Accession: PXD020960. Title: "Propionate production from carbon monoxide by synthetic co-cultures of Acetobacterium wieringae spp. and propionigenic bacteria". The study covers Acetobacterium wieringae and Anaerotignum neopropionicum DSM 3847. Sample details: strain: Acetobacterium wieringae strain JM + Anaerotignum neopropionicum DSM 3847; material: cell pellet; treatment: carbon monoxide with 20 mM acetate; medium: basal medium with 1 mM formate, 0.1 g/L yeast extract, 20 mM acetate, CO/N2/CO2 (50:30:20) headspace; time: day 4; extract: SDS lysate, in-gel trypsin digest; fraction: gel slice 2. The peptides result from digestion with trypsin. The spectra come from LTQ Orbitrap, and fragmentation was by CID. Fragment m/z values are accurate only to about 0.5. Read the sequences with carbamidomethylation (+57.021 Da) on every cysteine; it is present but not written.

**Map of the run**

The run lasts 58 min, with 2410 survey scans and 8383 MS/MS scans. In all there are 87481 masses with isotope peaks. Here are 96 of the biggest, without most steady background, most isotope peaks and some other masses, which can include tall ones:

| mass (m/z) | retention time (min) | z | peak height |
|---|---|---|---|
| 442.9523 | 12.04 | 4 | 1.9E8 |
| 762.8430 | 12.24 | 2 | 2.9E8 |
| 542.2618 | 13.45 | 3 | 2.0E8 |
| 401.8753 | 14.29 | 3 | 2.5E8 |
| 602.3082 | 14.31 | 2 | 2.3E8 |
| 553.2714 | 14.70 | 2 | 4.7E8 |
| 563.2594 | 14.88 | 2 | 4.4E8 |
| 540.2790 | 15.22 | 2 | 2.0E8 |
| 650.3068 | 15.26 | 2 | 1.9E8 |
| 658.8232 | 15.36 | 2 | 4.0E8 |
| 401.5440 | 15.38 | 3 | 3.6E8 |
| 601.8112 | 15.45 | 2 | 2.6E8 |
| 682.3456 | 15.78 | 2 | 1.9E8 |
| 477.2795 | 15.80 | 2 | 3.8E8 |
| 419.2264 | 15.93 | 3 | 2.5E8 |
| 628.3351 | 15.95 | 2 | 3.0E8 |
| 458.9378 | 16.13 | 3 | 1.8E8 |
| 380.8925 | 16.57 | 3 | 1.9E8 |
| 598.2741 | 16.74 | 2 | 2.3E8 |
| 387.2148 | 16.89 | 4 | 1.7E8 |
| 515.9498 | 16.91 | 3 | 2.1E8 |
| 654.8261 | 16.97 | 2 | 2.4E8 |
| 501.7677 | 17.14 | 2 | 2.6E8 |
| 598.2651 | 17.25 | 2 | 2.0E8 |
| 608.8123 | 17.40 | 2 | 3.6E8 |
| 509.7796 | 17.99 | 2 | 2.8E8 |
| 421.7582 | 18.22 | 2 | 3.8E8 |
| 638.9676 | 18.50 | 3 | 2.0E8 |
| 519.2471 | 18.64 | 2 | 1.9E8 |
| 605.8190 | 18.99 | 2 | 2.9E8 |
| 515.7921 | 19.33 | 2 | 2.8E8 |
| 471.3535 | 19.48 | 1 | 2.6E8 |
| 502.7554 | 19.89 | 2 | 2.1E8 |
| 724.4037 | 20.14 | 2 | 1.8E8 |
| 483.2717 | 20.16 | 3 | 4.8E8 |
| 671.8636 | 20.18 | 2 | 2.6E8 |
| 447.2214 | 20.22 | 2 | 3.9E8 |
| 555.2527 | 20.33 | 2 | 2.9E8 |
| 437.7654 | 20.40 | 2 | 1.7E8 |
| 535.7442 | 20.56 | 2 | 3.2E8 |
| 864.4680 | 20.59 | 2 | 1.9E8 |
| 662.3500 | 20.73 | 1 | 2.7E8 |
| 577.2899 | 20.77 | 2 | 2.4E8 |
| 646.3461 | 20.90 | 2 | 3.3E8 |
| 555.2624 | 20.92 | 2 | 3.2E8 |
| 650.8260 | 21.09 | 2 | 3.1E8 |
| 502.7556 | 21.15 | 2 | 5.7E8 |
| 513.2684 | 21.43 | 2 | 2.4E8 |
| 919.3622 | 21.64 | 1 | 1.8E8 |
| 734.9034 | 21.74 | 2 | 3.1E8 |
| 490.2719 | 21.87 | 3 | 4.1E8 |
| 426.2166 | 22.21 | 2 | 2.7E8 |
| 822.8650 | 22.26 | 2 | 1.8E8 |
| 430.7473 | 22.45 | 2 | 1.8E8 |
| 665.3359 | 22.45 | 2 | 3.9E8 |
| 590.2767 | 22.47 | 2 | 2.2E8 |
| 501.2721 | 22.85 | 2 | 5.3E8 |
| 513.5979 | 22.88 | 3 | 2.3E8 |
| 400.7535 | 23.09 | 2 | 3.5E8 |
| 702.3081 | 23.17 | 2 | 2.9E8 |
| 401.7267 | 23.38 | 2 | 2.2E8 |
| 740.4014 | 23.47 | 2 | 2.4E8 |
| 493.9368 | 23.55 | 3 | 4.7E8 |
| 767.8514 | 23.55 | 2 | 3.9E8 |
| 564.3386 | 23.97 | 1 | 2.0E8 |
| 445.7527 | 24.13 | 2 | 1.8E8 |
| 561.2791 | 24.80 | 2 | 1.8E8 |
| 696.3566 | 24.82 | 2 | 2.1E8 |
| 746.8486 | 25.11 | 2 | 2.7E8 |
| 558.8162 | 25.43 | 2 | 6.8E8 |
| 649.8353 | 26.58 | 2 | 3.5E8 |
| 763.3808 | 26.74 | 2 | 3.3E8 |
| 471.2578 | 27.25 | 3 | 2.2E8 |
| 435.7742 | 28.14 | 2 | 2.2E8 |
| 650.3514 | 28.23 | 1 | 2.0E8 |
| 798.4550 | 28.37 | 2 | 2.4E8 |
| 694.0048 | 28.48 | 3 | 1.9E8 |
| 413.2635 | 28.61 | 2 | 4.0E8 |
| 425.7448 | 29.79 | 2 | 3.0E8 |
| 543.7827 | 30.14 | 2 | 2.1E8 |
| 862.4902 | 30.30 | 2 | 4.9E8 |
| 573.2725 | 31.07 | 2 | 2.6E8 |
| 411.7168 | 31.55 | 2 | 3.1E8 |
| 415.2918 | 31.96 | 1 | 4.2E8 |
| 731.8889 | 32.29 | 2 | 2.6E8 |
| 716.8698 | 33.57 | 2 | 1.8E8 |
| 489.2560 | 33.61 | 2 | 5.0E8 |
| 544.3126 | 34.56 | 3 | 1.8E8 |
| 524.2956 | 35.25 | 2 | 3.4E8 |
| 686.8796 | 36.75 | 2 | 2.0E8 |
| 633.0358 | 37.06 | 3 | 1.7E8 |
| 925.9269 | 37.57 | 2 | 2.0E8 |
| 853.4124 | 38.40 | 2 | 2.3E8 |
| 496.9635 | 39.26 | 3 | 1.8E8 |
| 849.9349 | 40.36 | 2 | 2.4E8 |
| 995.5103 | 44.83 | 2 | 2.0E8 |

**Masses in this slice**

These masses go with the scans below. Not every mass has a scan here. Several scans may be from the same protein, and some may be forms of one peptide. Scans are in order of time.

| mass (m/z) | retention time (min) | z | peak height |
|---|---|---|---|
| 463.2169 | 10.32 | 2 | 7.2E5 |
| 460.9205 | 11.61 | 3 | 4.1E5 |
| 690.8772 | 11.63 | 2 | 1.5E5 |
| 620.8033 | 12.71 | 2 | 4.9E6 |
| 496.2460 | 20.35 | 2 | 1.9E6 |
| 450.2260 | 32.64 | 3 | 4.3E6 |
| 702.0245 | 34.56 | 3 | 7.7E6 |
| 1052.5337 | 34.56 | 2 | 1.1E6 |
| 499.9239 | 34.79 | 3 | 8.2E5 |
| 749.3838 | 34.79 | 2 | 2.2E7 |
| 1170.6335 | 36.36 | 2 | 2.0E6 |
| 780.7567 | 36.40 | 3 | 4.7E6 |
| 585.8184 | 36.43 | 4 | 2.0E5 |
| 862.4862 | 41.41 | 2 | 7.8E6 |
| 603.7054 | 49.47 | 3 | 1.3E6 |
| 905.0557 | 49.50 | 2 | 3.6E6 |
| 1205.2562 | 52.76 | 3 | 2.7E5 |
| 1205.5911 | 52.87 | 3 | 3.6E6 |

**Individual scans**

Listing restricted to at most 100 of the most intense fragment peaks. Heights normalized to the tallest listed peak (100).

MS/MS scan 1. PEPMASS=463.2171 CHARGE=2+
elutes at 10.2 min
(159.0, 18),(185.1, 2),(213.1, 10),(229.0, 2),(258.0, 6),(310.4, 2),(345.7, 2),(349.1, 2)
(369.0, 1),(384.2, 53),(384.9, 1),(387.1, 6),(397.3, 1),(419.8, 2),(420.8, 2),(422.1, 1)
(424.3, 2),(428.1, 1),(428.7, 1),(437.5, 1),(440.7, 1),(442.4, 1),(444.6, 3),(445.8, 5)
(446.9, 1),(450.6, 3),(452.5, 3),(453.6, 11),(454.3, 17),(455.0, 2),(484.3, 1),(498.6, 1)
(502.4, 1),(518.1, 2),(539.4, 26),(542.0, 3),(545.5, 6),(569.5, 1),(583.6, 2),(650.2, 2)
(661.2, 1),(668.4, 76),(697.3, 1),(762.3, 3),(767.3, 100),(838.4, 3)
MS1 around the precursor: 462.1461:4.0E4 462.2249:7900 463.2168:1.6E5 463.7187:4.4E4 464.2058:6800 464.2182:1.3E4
Assigned peaks:
  424.3 y3 +NYK
  539.4 y4 +D
  668.4 y5 +E
  767.3 y6 +V
  384.2 y6 2+
  838.4 y7 +A
  419.8 y7 2+
  159.0 b2 +SA
  258.0 b3 +V
  387.1 b4 +E
  650.2 y5-H2O
  762.3 b7-NH3
  454.3 prec-H2O 2+
Top hit: SAVEDNYK (secure, 99%)

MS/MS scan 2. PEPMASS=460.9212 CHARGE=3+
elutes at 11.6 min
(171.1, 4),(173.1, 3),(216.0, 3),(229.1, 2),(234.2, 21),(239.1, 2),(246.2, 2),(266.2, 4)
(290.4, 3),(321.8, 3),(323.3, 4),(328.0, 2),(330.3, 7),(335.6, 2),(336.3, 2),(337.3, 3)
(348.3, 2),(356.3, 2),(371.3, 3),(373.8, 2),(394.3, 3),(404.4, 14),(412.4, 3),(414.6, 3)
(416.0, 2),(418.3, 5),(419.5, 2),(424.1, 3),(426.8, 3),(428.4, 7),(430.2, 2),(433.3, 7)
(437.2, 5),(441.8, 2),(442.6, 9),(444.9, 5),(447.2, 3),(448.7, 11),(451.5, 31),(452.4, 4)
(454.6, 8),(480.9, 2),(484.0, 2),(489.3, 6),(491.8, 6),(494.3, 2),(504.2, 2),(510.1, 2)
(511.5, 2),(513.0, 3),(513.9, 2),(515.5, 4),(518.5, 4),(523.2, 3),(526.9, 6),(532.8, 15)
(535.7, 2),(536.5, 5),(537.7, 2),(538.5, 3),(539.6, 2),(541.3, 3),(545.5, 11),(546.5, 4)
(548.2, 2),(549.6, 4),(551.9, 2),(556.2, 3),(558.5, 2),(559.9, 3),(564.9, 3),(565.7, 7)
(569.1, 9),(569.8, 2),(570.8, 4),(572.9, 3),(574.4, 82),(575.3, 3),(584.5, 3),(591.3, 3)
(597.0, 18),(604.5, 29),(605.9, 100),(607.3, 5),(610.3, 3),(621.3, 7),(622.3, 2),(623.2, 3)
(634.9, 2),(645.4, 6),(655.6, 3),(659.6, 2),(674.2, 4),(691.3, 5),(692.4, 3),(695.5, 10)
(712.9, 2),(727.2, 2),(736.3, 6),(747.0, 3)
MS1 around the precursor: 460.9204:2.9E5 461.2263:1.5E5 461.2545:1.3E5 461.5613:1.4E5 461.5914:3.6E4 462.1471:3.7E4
Assigned peaks:
  234.2 y2 +SK
  645.4 y6
  605.9 y11 2+
  404.4 y11 3+
  171.1 b2 +AV
  574.4 b11 2+
  597.0 y11-H2O 2+
Top hit: AVIDHVTPAKDSK (secure, 99%)

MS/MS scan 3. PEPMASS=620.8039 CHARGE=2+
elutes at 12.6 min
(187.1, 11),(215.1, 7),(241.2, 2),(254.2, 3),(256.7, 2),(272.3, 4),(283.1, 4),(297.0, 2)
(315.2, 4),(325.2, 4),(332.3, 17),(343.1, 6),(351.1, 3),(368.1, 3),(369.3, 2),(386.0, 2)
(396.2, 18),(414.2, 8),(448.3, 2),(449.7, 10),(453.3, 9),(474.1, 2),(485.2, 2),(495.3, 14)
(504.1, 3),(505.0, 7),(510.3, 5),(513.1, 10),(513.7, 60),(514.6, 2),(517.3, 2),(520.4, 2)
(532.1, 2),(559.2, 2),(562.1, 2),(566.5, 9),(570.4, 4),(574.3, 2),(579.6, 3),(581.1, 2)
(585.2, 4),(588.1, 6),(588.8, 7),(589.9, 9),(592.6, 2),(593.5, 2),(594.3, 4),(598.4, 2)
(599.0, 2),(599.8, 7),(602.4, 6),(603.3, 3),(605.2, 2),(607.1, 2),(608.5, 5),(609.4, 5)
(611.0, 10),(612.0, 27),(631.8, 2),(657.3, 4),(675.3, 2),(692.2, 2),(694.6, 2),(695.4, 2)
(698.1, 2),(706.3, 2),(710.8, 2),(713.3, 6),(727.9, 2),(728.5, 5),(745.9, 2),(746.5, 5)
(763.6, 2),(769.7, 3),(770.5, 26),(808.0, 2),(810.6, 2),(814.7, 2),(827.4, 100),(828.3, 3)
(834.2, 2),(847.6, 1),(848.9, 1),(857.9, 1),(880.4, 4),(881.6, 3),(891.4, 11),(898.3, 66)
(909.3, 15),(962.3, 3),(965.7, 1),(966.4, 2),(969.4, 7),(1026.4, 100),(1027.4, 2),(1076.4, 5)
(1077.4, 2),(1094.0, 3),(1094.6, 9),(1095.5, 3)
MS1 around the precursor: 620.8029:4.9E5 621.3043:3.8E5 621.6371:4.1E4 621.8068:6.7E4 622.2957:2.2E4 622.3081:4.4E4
Assigned peaks:
  332.3 y3 +GQK
  495.3 y4 +Y
  566.5 y5 +A
  713.3 y6 +M[Oxidation]
  770.5 y7 +G
  827.4 y8 +G
  898.3 y9 +A
  449.7 y9 2+
  969.4 y10 +A
  1026.4 y11 +G
  513.7 y11 2+
  215.1 b2 +TI
  272.3 b3 +G
  343.1 b4 +A
  414.2 b5 +A
  746.5 b9
  909.3 b10 +Y
  1094.6 b12 +GQ
  254.2 b3-H2O
  325.2 b4-H2O
  396.2 b5-H2O
  453.3 b6-H2O
  510.3 b7-H2O
  657.3 b8-H2O
  891.4 b10-H2O
  187.1 a2
  612.0 prec-H2O 2+
  828.3 y8 iso1
  1027.4 y11 iso1
  1095.5 b12 iso1
Top hit: TIGAAGGM[Oxidation]AYGQK (secure, 99%)

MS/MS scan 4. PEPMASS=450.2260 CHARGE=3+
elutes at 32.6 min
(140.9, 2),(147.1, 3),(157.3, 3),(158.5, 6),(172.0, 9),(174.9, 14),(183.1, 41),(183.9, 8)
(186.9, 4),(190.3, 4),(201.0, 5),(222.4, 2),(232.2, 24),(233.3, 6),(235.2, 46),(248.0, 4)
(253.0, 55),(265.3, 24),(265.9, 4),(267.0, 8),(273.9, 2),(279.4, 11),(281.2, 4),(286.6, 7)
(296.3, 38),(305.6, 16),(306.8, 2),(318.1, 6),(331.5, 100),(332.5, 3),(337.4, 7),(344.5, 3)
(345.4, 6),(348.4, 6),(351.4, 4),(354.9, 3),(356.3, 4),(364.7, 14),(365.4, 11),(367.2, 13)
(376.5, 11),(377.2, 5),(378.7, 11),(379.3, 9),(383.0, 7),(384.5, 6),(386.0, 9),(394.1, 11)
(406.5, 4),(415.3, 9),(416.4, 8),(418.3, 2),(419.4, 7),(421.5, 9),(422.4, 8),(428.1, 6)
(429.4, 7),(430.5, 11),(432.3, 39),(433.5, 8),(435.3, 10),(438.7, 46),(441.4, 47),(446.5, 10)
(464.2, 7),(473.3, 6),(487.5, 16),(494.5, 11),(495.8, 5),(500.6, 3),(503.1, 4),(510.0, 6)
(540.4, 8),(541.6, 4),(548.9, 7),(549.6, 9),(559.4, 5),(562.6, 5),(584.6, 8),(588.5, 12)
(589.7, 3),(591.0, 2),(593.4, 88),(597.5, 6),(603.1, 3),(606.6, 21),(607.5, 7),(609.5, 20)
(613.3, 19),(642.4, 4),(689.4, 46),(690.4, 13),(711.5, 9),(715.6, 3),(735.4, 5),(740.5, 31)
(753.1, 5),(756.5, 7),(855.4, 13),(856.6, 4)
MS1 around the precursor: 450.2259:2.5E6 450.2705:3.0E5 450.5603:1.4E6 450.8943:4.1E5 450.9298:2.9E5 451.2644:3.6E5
Assigned peaks:
  232.2 y2 +GR
  331.5 y3 +V
  446.5 y4 +D
  593.4 y5 +F
  740.5 y6 +F
  855.4 y7 +D
  606.6 y10 2+ +DIK
  494.5 b4
  609.5 b5 +D
  305.6 b5 2+
  756.5 b6 +F
  378.7 b6 2+
  235.2 b2-H2O
  253.0 b2 or b6 3+
  856.6 y7 iso1
Top hit: HDIKDFFDVGR (secure, 99%)

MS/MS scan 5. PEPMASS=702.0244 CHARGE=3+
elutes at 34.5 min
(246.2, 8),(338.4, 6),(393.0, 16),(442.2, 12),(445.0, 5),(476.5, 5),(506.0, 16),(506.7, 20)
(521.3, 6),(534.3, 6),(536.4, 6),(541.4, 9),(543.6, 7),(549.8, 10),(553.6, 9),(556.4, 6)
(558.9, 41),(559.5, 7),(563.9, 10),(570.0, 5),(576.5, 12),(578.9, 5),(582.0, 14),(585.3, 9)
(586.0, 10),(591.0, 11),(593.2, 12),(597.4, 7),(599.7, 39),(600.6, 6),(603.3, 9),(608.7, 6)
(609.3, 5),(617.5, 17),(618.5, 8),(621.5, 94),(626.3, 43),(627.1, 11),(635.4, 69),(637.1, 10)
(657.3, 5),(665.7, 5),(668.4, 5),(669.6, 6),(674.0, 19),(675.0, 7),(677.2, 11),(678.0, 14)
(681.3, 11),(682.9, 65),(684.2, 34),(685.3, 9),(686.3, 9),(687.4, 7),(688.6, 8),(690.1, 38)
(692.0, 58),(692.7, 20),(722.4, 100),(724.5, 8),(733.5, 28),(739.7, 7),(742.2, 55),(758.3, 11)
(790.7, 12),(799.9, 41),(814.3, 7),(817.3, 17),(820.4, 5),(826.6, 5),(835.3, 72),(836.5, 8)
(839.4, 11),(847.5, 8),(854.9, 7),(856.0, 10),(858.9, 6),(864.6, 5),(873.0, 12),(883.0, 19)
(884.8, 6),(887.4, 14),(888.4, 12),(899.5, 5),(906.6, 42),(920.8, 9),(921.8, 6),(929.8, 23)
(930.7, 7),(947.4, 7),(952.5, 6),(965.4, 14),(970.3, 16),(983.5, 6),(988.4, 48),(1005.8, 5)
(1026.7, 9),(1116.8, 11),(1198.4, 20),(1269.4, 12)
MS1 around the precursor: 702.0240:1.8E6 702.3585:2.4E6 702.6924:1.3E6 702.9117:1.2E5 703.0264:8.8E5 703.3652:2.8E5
Assigned peaks:
  246.2 y2 +AR
  393.0 y3 +M[Oxidation]
  621.5 y5 +DL
  722.4 y6 +T
  835.3 y7 +I
  906.6 y8 +A
  1116.8 y10 +PI
  558.9 y10 2+
  609.3 y11 2+ +T
  887.4 b7
  988.4 b8 +T
  1198.4 b10 +PI
  599.7 b10 2+
  1269.4 b11 +A
  635.4 b11 2+
  692.0 b12 2+ +I
  742.2 b13 2+ +T
  799.9 b14 2+ +D
  965.4 b17 2+ +LM[Oxidation]A
  603.3 y5-H2O
  817.3 y7-H2O
  591.0 b10-H2O 2+
  626.3 b11-H2O 2+
  682.9 b12-H2O 2+
  733.5 b13-H2O 2+
  847.5 b15-H2O 2+
  758.3 a6
  929.8 y16 2+ or b16 2+
Top hit: VFCHEITTPIAITDLM[Oxidation]AR (secure, 99%)

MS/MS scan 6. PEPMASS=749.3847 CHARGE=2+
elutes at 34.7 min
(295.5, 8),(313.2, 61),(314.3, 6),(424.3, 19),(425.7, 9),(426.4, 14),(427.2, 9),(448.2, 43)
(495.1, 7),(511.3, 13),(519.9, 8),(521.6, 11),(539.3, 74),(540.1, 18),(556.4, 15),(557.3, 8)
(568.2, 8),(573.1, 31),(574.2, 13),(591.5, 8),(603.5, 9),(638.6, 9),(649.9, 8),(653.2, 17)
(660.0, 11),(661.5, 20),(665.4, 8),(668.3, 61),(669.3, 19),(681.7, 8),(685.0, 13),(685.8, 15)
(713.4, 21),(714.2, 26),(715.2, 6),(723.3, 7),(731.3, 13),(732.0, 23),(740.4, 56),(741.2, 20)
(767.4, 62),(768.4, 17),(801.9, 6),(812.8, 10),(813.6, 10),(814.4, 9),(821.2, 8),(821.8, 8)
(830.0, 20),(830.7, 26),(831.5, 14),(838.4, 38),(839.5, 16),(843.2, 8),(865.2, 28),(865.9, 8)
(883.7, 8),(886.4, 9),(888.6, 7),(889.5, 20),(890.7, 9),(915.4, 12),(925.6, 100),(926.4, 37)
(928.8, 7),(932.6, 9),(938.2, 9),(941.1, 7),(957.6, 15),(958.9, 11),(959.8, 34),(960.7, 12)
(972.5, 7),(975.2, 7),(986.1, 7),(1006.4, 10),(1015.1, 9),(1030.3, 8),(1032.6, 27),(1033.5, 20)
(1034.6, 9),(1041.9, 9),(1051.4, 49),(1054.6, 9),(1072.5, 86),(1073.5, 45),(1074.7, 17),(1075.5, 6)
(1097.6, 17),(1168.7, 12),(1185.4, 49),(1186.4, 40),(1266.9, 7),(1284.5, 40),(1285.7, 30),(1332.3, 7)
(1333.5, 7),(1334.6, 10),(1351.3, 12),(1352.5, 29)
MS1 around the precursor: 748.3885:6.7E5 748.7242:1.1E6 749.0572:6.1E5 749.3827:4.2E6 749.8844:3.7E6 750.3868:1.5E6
Relative to scan 1, the neutral mass is about 572.34 Da heavier. The peaks in common include scan 1's y3, y4, y5, y6 and y7. Moved by the same mass: scan 1's b2 to 731.3 (b7 here), b3 to 830.7 (b8 here).
Assigned peaks:
  424.3 y3 +NYK
  539.3 y4 +D
  668.3 y5 +E
  767.4 y6 +V
  838.4 y7 +A
  925.6 y8 +S
  1072.5 y9 +F
  1185.4 y10 +L
  1284.5 y11 +V
  313.2 b3 +NVV
  426.4 b4 +L
  573.1 b5 +F
  731.3 b7 +SA
  830.7 b8 +V
  1266.9 y11-H2O
  556.4 b5-NH3
  713.4 b7-H2O
  813.6 b8-NH3
  1333.5 b12-H2O
  1334.6 b12-NH3
  740.4 prec-H2O 2+
  540.1 y4 iso1
  574.2 b5 iso1
  669.3 y5 iso1
  768.4 y6 iso1
  831.5 b8 iso1
  839.5 y7 iso1
  926.4 y8 iso1
  1073.5 y9 iso1
  1186.4 y10 iso1
Top hit: NVVLFSAVEDNYK (secure, 99%)

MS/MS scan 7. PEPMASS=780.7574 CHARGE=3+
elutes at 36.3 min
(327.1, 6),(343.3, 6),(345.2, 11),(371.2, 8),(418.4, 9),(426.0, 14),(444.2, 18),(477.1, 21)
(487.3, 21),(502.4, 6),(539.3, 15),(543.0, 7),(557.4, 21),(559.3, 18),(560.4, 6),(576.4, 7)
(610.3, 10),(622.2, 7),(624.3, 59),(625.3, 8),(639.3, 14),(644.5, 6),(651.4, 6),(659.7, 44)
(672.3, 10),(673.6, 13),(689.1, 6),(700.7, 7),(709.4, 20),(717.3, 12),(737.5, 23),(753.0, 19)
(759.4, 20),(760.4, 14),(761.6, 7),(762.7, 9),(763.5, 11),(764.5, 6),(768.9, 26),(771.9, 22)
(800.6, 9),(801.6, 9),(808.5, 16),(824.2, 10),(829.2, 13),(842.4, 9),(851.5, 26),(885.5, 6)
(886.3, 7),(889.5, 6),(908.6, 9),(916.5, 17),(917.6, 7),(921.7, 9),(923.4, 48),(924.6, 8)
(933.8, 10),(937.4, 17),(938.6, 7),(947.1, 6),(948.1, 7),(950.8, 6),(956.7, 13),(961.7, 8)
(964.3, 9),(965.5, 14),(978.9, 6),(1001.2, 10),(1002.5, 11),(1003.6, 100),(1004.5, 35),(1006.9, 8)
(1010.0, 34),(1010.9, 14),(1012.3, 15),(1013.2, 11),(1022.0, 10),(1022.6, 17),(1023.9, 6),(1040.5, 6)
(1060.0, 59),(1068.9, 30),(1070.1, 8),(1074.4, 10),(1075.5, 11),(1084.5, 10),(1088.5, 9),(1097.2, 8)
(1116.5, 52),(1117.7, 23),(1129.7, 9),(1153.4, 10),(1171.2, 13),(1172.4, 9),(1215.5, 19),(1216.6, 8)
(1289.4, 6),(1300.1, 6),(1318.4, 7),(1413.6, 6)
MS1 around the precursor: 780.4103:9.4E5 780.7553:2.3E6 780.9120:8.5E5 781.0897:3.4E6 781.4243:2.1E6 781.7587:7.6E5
Assigned peaks:
  418.4 y4
  923.4 y8
  1022.6 y9 +V
  689.1 y13 2+
  851.5 y16 2+ +PNN
  908.6 y17 2+ +N
  965.5 y18 2+ +N
  1022.0 y19 2+ +I
  639.3 b6
  964.3 b9 +PNN
  610.3 b12 2+ +PTG
  659.7 b13 2+ +V
  709.4 b14 2+ +V
  1068.9 b20 2+
  1003.6 b19-H2O 2+
  1060.0 b20-H2O 2+
  924.6 y8 iso1
Top hit: AIIINNPNNPTGVVYDVQTLGK (probable, 90%)

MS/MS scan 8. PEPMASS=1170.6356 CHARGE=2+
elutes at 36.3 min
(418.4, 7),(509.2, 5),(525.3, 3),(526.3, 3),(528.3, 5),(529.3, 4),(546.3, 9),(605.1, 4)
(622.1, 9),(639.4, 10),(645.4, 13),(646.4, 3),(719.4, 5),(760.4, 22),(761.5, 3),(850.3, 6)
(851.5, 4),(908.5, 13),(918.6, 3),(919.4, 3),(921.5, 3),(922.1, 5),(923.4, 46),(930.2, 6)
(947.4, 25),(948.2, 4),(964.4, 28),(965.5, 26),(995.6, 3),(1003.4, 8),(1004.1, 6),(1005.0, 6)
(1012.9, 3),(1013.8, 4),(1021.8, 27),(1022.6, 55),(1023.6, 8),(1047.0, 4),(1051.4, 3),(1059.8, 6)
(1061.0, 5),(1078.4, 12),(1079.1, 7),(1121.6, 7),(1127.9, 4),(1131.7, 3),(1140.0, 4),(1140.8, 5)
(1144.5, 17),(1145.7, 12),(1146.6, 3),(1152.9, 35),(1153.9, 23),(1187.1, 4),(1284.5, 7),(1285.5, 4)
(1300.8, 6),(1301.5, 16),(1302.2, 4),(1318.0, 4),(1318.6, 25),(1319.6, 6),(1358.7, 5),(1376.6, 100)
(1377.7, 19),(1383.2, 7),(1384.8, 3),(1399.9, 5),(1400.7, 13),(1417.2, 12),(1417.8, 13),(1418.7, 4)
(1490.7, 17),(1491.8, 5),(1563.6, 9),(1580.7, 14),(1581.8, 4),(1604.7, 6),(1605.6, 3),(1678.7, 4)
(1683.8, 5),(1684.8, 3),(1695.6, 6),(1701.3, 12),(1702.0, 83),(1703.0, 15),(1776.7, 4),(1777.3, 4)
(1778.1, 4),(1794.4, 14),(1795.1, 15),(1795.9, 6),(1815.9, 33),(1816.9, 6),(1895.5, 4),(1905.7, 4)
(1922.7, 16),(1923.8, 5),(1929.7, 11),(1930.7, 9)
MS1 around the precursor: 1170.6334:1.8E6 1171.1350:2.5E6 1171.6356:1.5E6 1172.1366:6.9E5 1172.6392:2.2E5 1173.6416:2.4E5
Same neutral mass as scan 7, in a different charge state and at about the same time. Recurring here: scan 7's b6, b9, y4, y8, y9 and y17 2+.
Assigned peaks:
  418.4 y4
  546.3 y5 +Q
  645.4 y6 +V
  760.4 y7 +D
  923.4 y8 +Y
  1022.6 y9 +V
  1121.6 y10 +V
  1376.6 y13 +PTG
  1490.7 y14 +N
  1604.7 y15 +N
  1702.0 y16 +P
  1815.9 y17 +N
  908.5 y17 2+
  1929.7 y18 +N
  1078.4 y20 2+ +II
  525.3 b5
  639.4 b6 +N
  850.3 b8 +PN
  964.4 b9 +N
  1318.6 b13
  1417.8 b14 +V
  1580.7 b15 +Y
  1795.1 b17 +DV
  528.3 y5-H2O
  1358.7 y13-H2O
  1683.8 y16-H2O
  719.4 b7-NH3
  947.4 b9-NH3
  1144.5 b11-H2O
  1400.7 b14-NH3
  1678.7 b16-NH3
  646.4 y6 iso1
  761.5 y7 iso1
  948.2 b9-NH3 iso1
  1023.6 y9 iso1
  1319.6 b13 iso1
  1377.7 y13 iso1
  1418.7 b14 iso1
  1491.8 y14 iso1
  1581.8 b15 iso1
  1605.6 y15 iso1
  1703.0 y16 iso1
  1795.9 b17 iso1
  1816.9 y17 iso1
  1930.7 y18 iso1
Top hit: AIIINNPNNPTGVVYDVQTLGK (secure, 99%)

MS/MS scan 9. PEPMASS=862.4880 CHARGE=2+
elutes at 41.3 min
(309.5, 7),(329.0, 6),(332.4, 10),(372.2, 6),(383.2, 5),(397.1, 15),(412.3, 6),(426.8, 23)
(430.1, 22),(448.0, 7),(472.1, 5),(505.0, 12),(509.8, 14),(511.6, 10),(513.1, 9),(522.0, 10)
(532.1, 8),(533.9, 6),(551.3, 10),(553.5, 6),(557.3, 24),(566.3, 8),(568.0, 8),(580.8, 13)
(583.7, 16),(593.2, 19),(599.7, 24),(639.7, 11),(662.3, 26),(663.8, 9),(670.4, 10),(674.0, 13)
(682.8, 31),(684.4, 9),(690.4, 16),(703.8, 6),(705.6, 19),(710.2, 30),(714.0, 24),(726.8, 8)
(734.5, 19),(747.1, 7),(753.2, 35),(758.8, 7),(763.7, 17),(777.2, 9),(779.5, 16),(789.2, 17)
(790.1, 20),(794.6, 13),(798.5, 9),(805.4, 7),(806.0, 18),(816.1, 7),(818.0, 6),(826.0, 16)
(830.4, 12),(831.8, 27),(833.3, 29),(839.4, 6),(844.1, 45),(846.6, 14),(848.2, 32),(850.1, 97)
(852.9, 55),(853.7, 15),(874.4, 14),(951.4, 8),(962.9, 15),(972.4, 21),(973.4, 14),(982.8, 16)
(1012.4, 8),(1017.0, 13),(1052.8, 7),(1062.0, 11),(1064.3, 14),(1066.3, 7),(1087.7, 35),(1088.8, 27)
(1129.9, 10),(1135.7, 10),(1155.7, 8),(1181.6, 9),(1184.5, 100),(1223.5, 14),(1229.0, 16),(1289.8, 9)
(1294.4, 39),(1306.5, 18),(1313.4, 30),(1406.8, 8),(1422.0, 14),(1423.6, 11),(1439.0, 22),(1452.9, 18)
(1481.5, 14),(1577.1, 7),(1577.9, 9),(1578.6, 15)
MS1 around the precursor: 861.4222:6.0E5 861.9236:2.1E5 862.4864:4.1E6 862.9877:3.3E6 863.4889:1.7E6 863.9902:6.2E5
Assigned peaks:
  430.1 y4
  690.4 y6 +FL
  777.2 y7 +S
  874.4 y8 +P
  1087.7 y10 +NV
  1184.5 y11 +P
  1313.4 y12 +E
  714.0 y13 2+ +I
  806.0 y15 2+ +IA
  850.1 b8
  1181.6 b11 +PSF
  1294.4 b12 +L
  1577.9 b15 +PDA
  522.0 b5-H2O
  833.3 b8-NH3
  383.2 a4
  1088.8 y10 iso1
Top hit: LIAIEPNVPSFLPDAK (secure, 99%)

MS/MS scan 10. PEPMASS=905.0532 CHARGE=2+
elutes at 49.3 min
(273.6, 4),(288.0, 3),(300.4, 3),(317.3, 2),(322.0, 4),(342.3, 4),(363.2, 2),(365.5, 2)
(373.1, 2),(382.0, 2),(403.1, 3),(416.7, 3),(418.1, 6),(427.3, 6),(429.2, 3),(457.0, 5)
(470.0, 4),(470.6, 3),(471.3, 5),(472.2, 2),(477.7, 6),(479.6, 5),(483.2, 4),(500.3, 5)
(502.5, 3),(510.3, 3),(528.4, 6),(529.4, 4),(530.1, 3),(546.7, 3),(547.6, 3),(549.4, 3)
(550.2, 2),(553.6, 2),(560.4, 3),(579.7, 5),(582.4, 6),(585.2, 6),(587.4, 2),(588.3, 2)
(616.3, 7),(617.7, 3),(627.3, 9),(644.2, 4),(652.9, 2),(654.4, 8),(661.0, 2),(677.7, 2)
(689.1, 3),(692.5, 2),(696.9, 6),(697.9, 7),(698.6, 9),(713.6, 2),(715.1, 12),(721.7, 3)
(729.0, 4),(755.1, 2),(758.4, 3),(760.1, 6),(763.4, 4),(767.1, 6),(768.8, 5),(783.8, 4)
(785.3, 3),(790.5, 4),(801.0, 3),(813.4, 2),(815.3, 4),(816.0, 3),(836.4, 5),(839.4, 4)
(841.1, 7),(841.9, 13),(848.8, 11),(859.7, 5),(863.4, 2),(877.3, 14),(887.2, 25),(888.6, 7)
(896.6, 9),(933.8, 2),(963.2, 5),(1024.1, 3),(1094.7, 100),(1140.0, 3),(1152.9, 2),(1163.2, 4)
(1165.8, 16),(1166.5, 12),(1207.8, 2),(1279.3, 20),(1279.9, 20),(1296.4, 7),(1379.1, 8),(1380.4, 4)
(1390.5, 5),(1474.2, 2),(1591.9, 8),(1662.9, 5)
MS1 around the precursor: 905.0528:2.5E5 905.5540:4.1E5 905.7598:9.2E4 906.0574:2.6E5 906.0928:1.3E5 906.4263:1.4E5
Assigned peaks:
  317.3 y3 +VAK
  1094.7 y10
  1165.8 y11 +A
  1279.9 y12 +N
  1379.1 y13 +V
  848.8 y16 2+ +LGF
  715.1 b7
  1591.9 b15
  627.3 b6-NH3
  698.6 b7-NH3
Top hit: ILGFVNAPVLQQLVVAK (secure, 99%)

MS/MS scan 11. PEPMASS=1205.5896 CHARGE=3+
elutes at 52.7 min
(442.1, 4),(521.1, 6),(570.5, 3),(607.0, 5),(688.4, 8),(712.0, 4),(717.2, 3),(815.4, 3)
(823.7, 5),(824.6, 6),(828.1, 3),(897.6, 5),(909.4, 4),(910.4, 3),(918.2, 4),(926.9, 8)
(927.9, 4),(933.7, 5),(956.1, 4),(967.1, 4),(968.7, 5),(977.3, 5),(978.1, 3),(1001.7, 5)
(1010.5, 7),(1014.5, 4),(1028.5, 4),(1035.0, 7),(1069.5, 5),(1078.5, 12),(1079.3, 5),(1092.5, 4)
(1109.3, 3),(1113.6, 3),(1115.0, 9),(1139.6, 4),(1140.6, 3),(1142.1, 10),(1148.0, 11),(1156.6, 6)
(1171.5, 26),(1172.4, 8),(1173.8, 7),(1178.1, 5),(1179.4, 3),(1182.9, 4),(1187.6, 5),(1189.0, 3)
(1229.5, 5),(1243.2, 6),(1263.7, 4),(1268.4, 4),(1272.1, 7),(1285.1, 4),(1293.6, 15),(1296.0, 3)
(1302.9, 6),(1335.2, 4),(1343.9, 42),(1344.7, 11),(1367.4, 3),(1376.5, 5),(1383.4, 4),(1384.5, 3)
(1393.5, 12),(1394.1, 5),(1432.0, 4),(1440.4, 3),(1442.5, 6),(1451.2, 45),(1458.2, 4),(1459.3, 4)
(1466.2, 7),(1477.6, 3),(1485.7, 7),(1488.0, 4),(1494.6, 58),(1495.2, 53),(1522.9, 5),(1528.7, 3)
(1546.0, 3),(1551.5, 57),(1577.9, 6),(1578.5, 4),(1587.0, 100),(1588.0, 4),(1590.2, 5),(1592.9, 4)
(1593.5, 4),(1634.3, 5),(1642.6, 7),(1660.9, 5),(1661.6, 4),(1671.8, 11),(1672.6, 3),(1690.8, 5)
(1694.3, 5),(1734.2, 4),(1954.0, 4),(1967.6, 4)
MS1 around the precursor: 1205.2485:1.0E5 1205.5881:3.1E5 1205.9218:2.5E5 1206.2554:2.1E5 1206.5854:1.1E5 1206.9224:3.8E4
Assigned peaks:
  570.5 y6
  897.6 y17 2+
  1954.0 y18 +C
  1035.0 y19 2+ +D
  1078.5 y20 2+ +S
  1171.5 y21 2+ +W
  1293.6 y23 2+ +ED
  1343.9 y24 2+ +T
  1393.5 y25 2+ +V
  1451.2 y26 2+ +D
  1494.6 y27 2+ +S
  1551.5 y28 2+ +I
  1587.0 y29 2+ +A
  1671.8 y31 2+ +GI
  1115.0 y31 3+
  1148.0 y32 3+ +V
  1028.5 b11
  1660.9 b16
  1522.9 b28 2+
  1142.1 y32-H2O 3+
  1010.5 b11-H2O
  1139.6 b12-H2O
  1140.6 b12-H2O iso1
Top hit: TAVGIAISDVTEDWSDCFGTIYGDDLKNPAALAK via the M+1 peak (secure, 99%)

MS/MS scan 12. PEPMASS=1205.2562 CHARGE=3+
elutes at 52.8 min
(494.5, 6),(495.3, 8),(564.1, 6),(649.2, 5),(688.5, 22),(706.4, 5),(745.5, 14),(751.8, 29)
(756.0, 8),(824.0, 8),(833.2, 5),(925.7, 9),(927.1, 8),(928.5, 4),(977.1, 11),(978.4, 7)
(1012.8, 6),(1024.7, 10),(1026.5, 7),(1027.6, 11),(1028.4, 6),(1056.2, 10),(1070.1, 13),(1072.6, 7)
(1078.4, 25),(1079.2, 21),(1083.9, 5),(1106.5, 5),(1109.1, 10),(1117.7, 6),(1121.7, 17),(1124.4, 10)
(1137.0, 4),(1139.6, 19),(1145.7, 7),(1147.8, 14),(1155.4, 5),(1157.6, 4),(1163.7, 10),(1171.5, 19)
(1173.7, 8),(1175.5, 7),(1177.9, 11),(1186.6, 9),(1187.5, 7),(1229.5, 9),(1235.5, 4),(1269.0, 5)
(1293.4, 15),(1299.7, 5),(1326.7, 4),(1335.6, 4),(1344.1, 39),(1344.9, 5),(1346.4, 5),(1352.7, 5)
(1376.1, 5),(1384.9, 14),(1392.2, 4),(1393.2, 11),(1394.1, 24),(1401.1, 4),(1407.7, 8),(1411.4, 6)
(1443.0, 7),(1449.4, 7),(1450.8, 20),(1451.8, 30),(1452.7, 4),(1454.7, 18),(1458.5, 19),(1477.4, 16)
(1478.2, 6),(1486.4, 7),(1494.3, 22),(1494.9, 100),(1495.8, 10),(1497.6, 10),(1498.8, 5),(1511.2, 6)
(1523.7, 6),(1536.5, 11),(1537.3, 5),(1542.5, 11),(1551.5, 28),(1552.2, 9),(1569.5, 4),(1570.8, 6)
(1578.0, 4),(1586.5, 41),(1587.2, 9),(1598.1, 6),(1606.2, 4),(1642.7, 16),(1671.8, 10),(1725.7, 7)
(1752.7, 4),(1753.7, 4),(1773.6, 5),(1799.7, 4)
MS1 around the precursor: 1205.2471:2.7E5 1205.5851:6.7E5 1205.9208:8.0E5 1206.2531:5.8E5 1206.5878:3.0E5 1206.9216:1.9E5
Assigned peaks:
  925.7 y9
  688.5 y13 2+
  824.0 y16 2+ +GTI
  1078.4 y20 2+
  1171.5 y21 2+ +W
  1229.5 y22 2+ +D
  1293.4 y23 2+ +E
  1344.1 y24 2+ +T
  1394.1 y25 2+ +V
  1494.9 y27 2+ +SD
  1551.5 y28 2+ +I
  1586.5 y29 2+ +A
  1671.8 y31 2+ +GI
  1157.6 b12
  1458.5 b14 +DW
  495.3 b6-H2O
  1139.6 b12-H2O
  1642.7 b16-H2O or b31 2+
Top hit: TAVGIAISDVTEDWSDCFGTIYGDDLKNPAALAK (secure, 99%)

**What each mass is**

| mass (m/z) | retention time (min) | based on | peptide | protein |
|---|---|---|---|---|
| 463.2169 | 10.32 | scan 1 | SAVEDNYK | Acetyl-CoA decarbonylase/synthase complex subunit delta (A0A5D0WUQ1) |
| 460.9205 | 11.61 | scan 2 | AVIDHVTPAKDSK | 3-isopropylmalate dehydratase large subunit (A0A5D0WLW3) |
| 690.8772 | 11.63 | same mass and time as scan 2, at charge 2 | AVIDHVTPAKDSK | 3-isopropylmalate dehydratase large subunit (A0A5D0WLW3) |
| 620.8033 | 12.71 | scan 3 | TIGAAGGM[Oxidation]AYGQK | Acetyl-CoA decarbonylase/synthase complex subunit delta (A0A5D0WUQ1) |
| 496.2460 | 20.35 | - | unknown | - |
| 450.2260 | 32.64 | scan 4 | HDIKDFFDVGR | 3-isopropylmalate dehydratase large subunit (A0A5D0WLW3) |
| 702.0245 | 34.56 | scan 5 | VFCHEITTPIAITDLM[Oxidation]AR | 3-isopropylmalate dehydratase large subunit (A0A5D0WLW3) |
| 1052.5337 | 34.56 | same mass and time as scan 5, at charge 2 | VFCHEITTPIAITDLM[Oxidation]AR | 3-isopropylmalate dehydratase large subunit (A0A5D0WLW3) |
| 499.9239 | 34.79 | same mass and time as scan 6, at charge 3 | NVVLFSAVEDNYK | Acetyl-CoA decarbonylase/synthase complex subunit delta (A0A5D0WUQ1) |
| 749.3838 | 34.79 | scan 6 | NVVLFSAVEDNYK | Acetyl-CoA decarbonylase/synthase complex subunit delta (A0A5D0WUQ1) |
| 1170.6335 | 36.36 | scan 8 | AIIINNPNNPTGVVYDVQTLGK | aspC |
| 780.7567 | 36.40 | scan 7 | AIIINNPNNPTGVVYDVQTLGK | aspC |
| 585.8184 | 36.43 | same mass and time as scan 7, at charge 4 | AIIINNPNNPTGVVYDVQTLGK | aspC |
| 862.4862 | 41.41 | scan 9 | LIAIEPNVPSFLPDAK | aspC |
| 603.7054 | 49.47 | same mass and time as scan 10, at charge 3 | ILGFVNAPVLQQLVVAK | aspC |
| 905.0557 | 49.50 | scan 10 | ILGFVNAPVLQQLVVAK | aspC |
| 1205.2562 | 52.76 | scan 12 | TAVGIAISDVTEDWSDCFGTIYGDDLKNPAALAK | Acetyl-CoA decarbonylase/synthase complex subunit delta (A0A5D0WUQ1) |
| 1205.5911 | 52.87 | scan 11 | TAVGIAISDVTEDWSDCFGTIYGDDLKNPAALAK via the M+1 peak | Acetyl-CoA decarbonylase/synthase complex subunit delta (A0A5D0WUQ1) |

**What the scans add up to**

- Scans 1, 3, 6, 11 and 12: 4 peptides of Acetyl-CoA decarbonylase/synthase complex subunit delta (FXB42_03300, A0A5D0WUQ1). These scans cover residues 44-77 and 148-173 of its 311 residues.
- Scans 2, 4 and 5: 3 peptides of 3-isopropylmalate dehydratase large subunit (FXB42_10625, A0A5D0WLW3). These scans cover residues 30-47, 60-72 and 87-97 of its 428 residues.
- Scans 7, 8, 9 and 10: 3 peptides of Aminotransferase (aspC, A0A136WFX4, Anaerotignum neopropionicum). These scans cover residues 145-160, 172-193 and 279-295 of its 395 residues.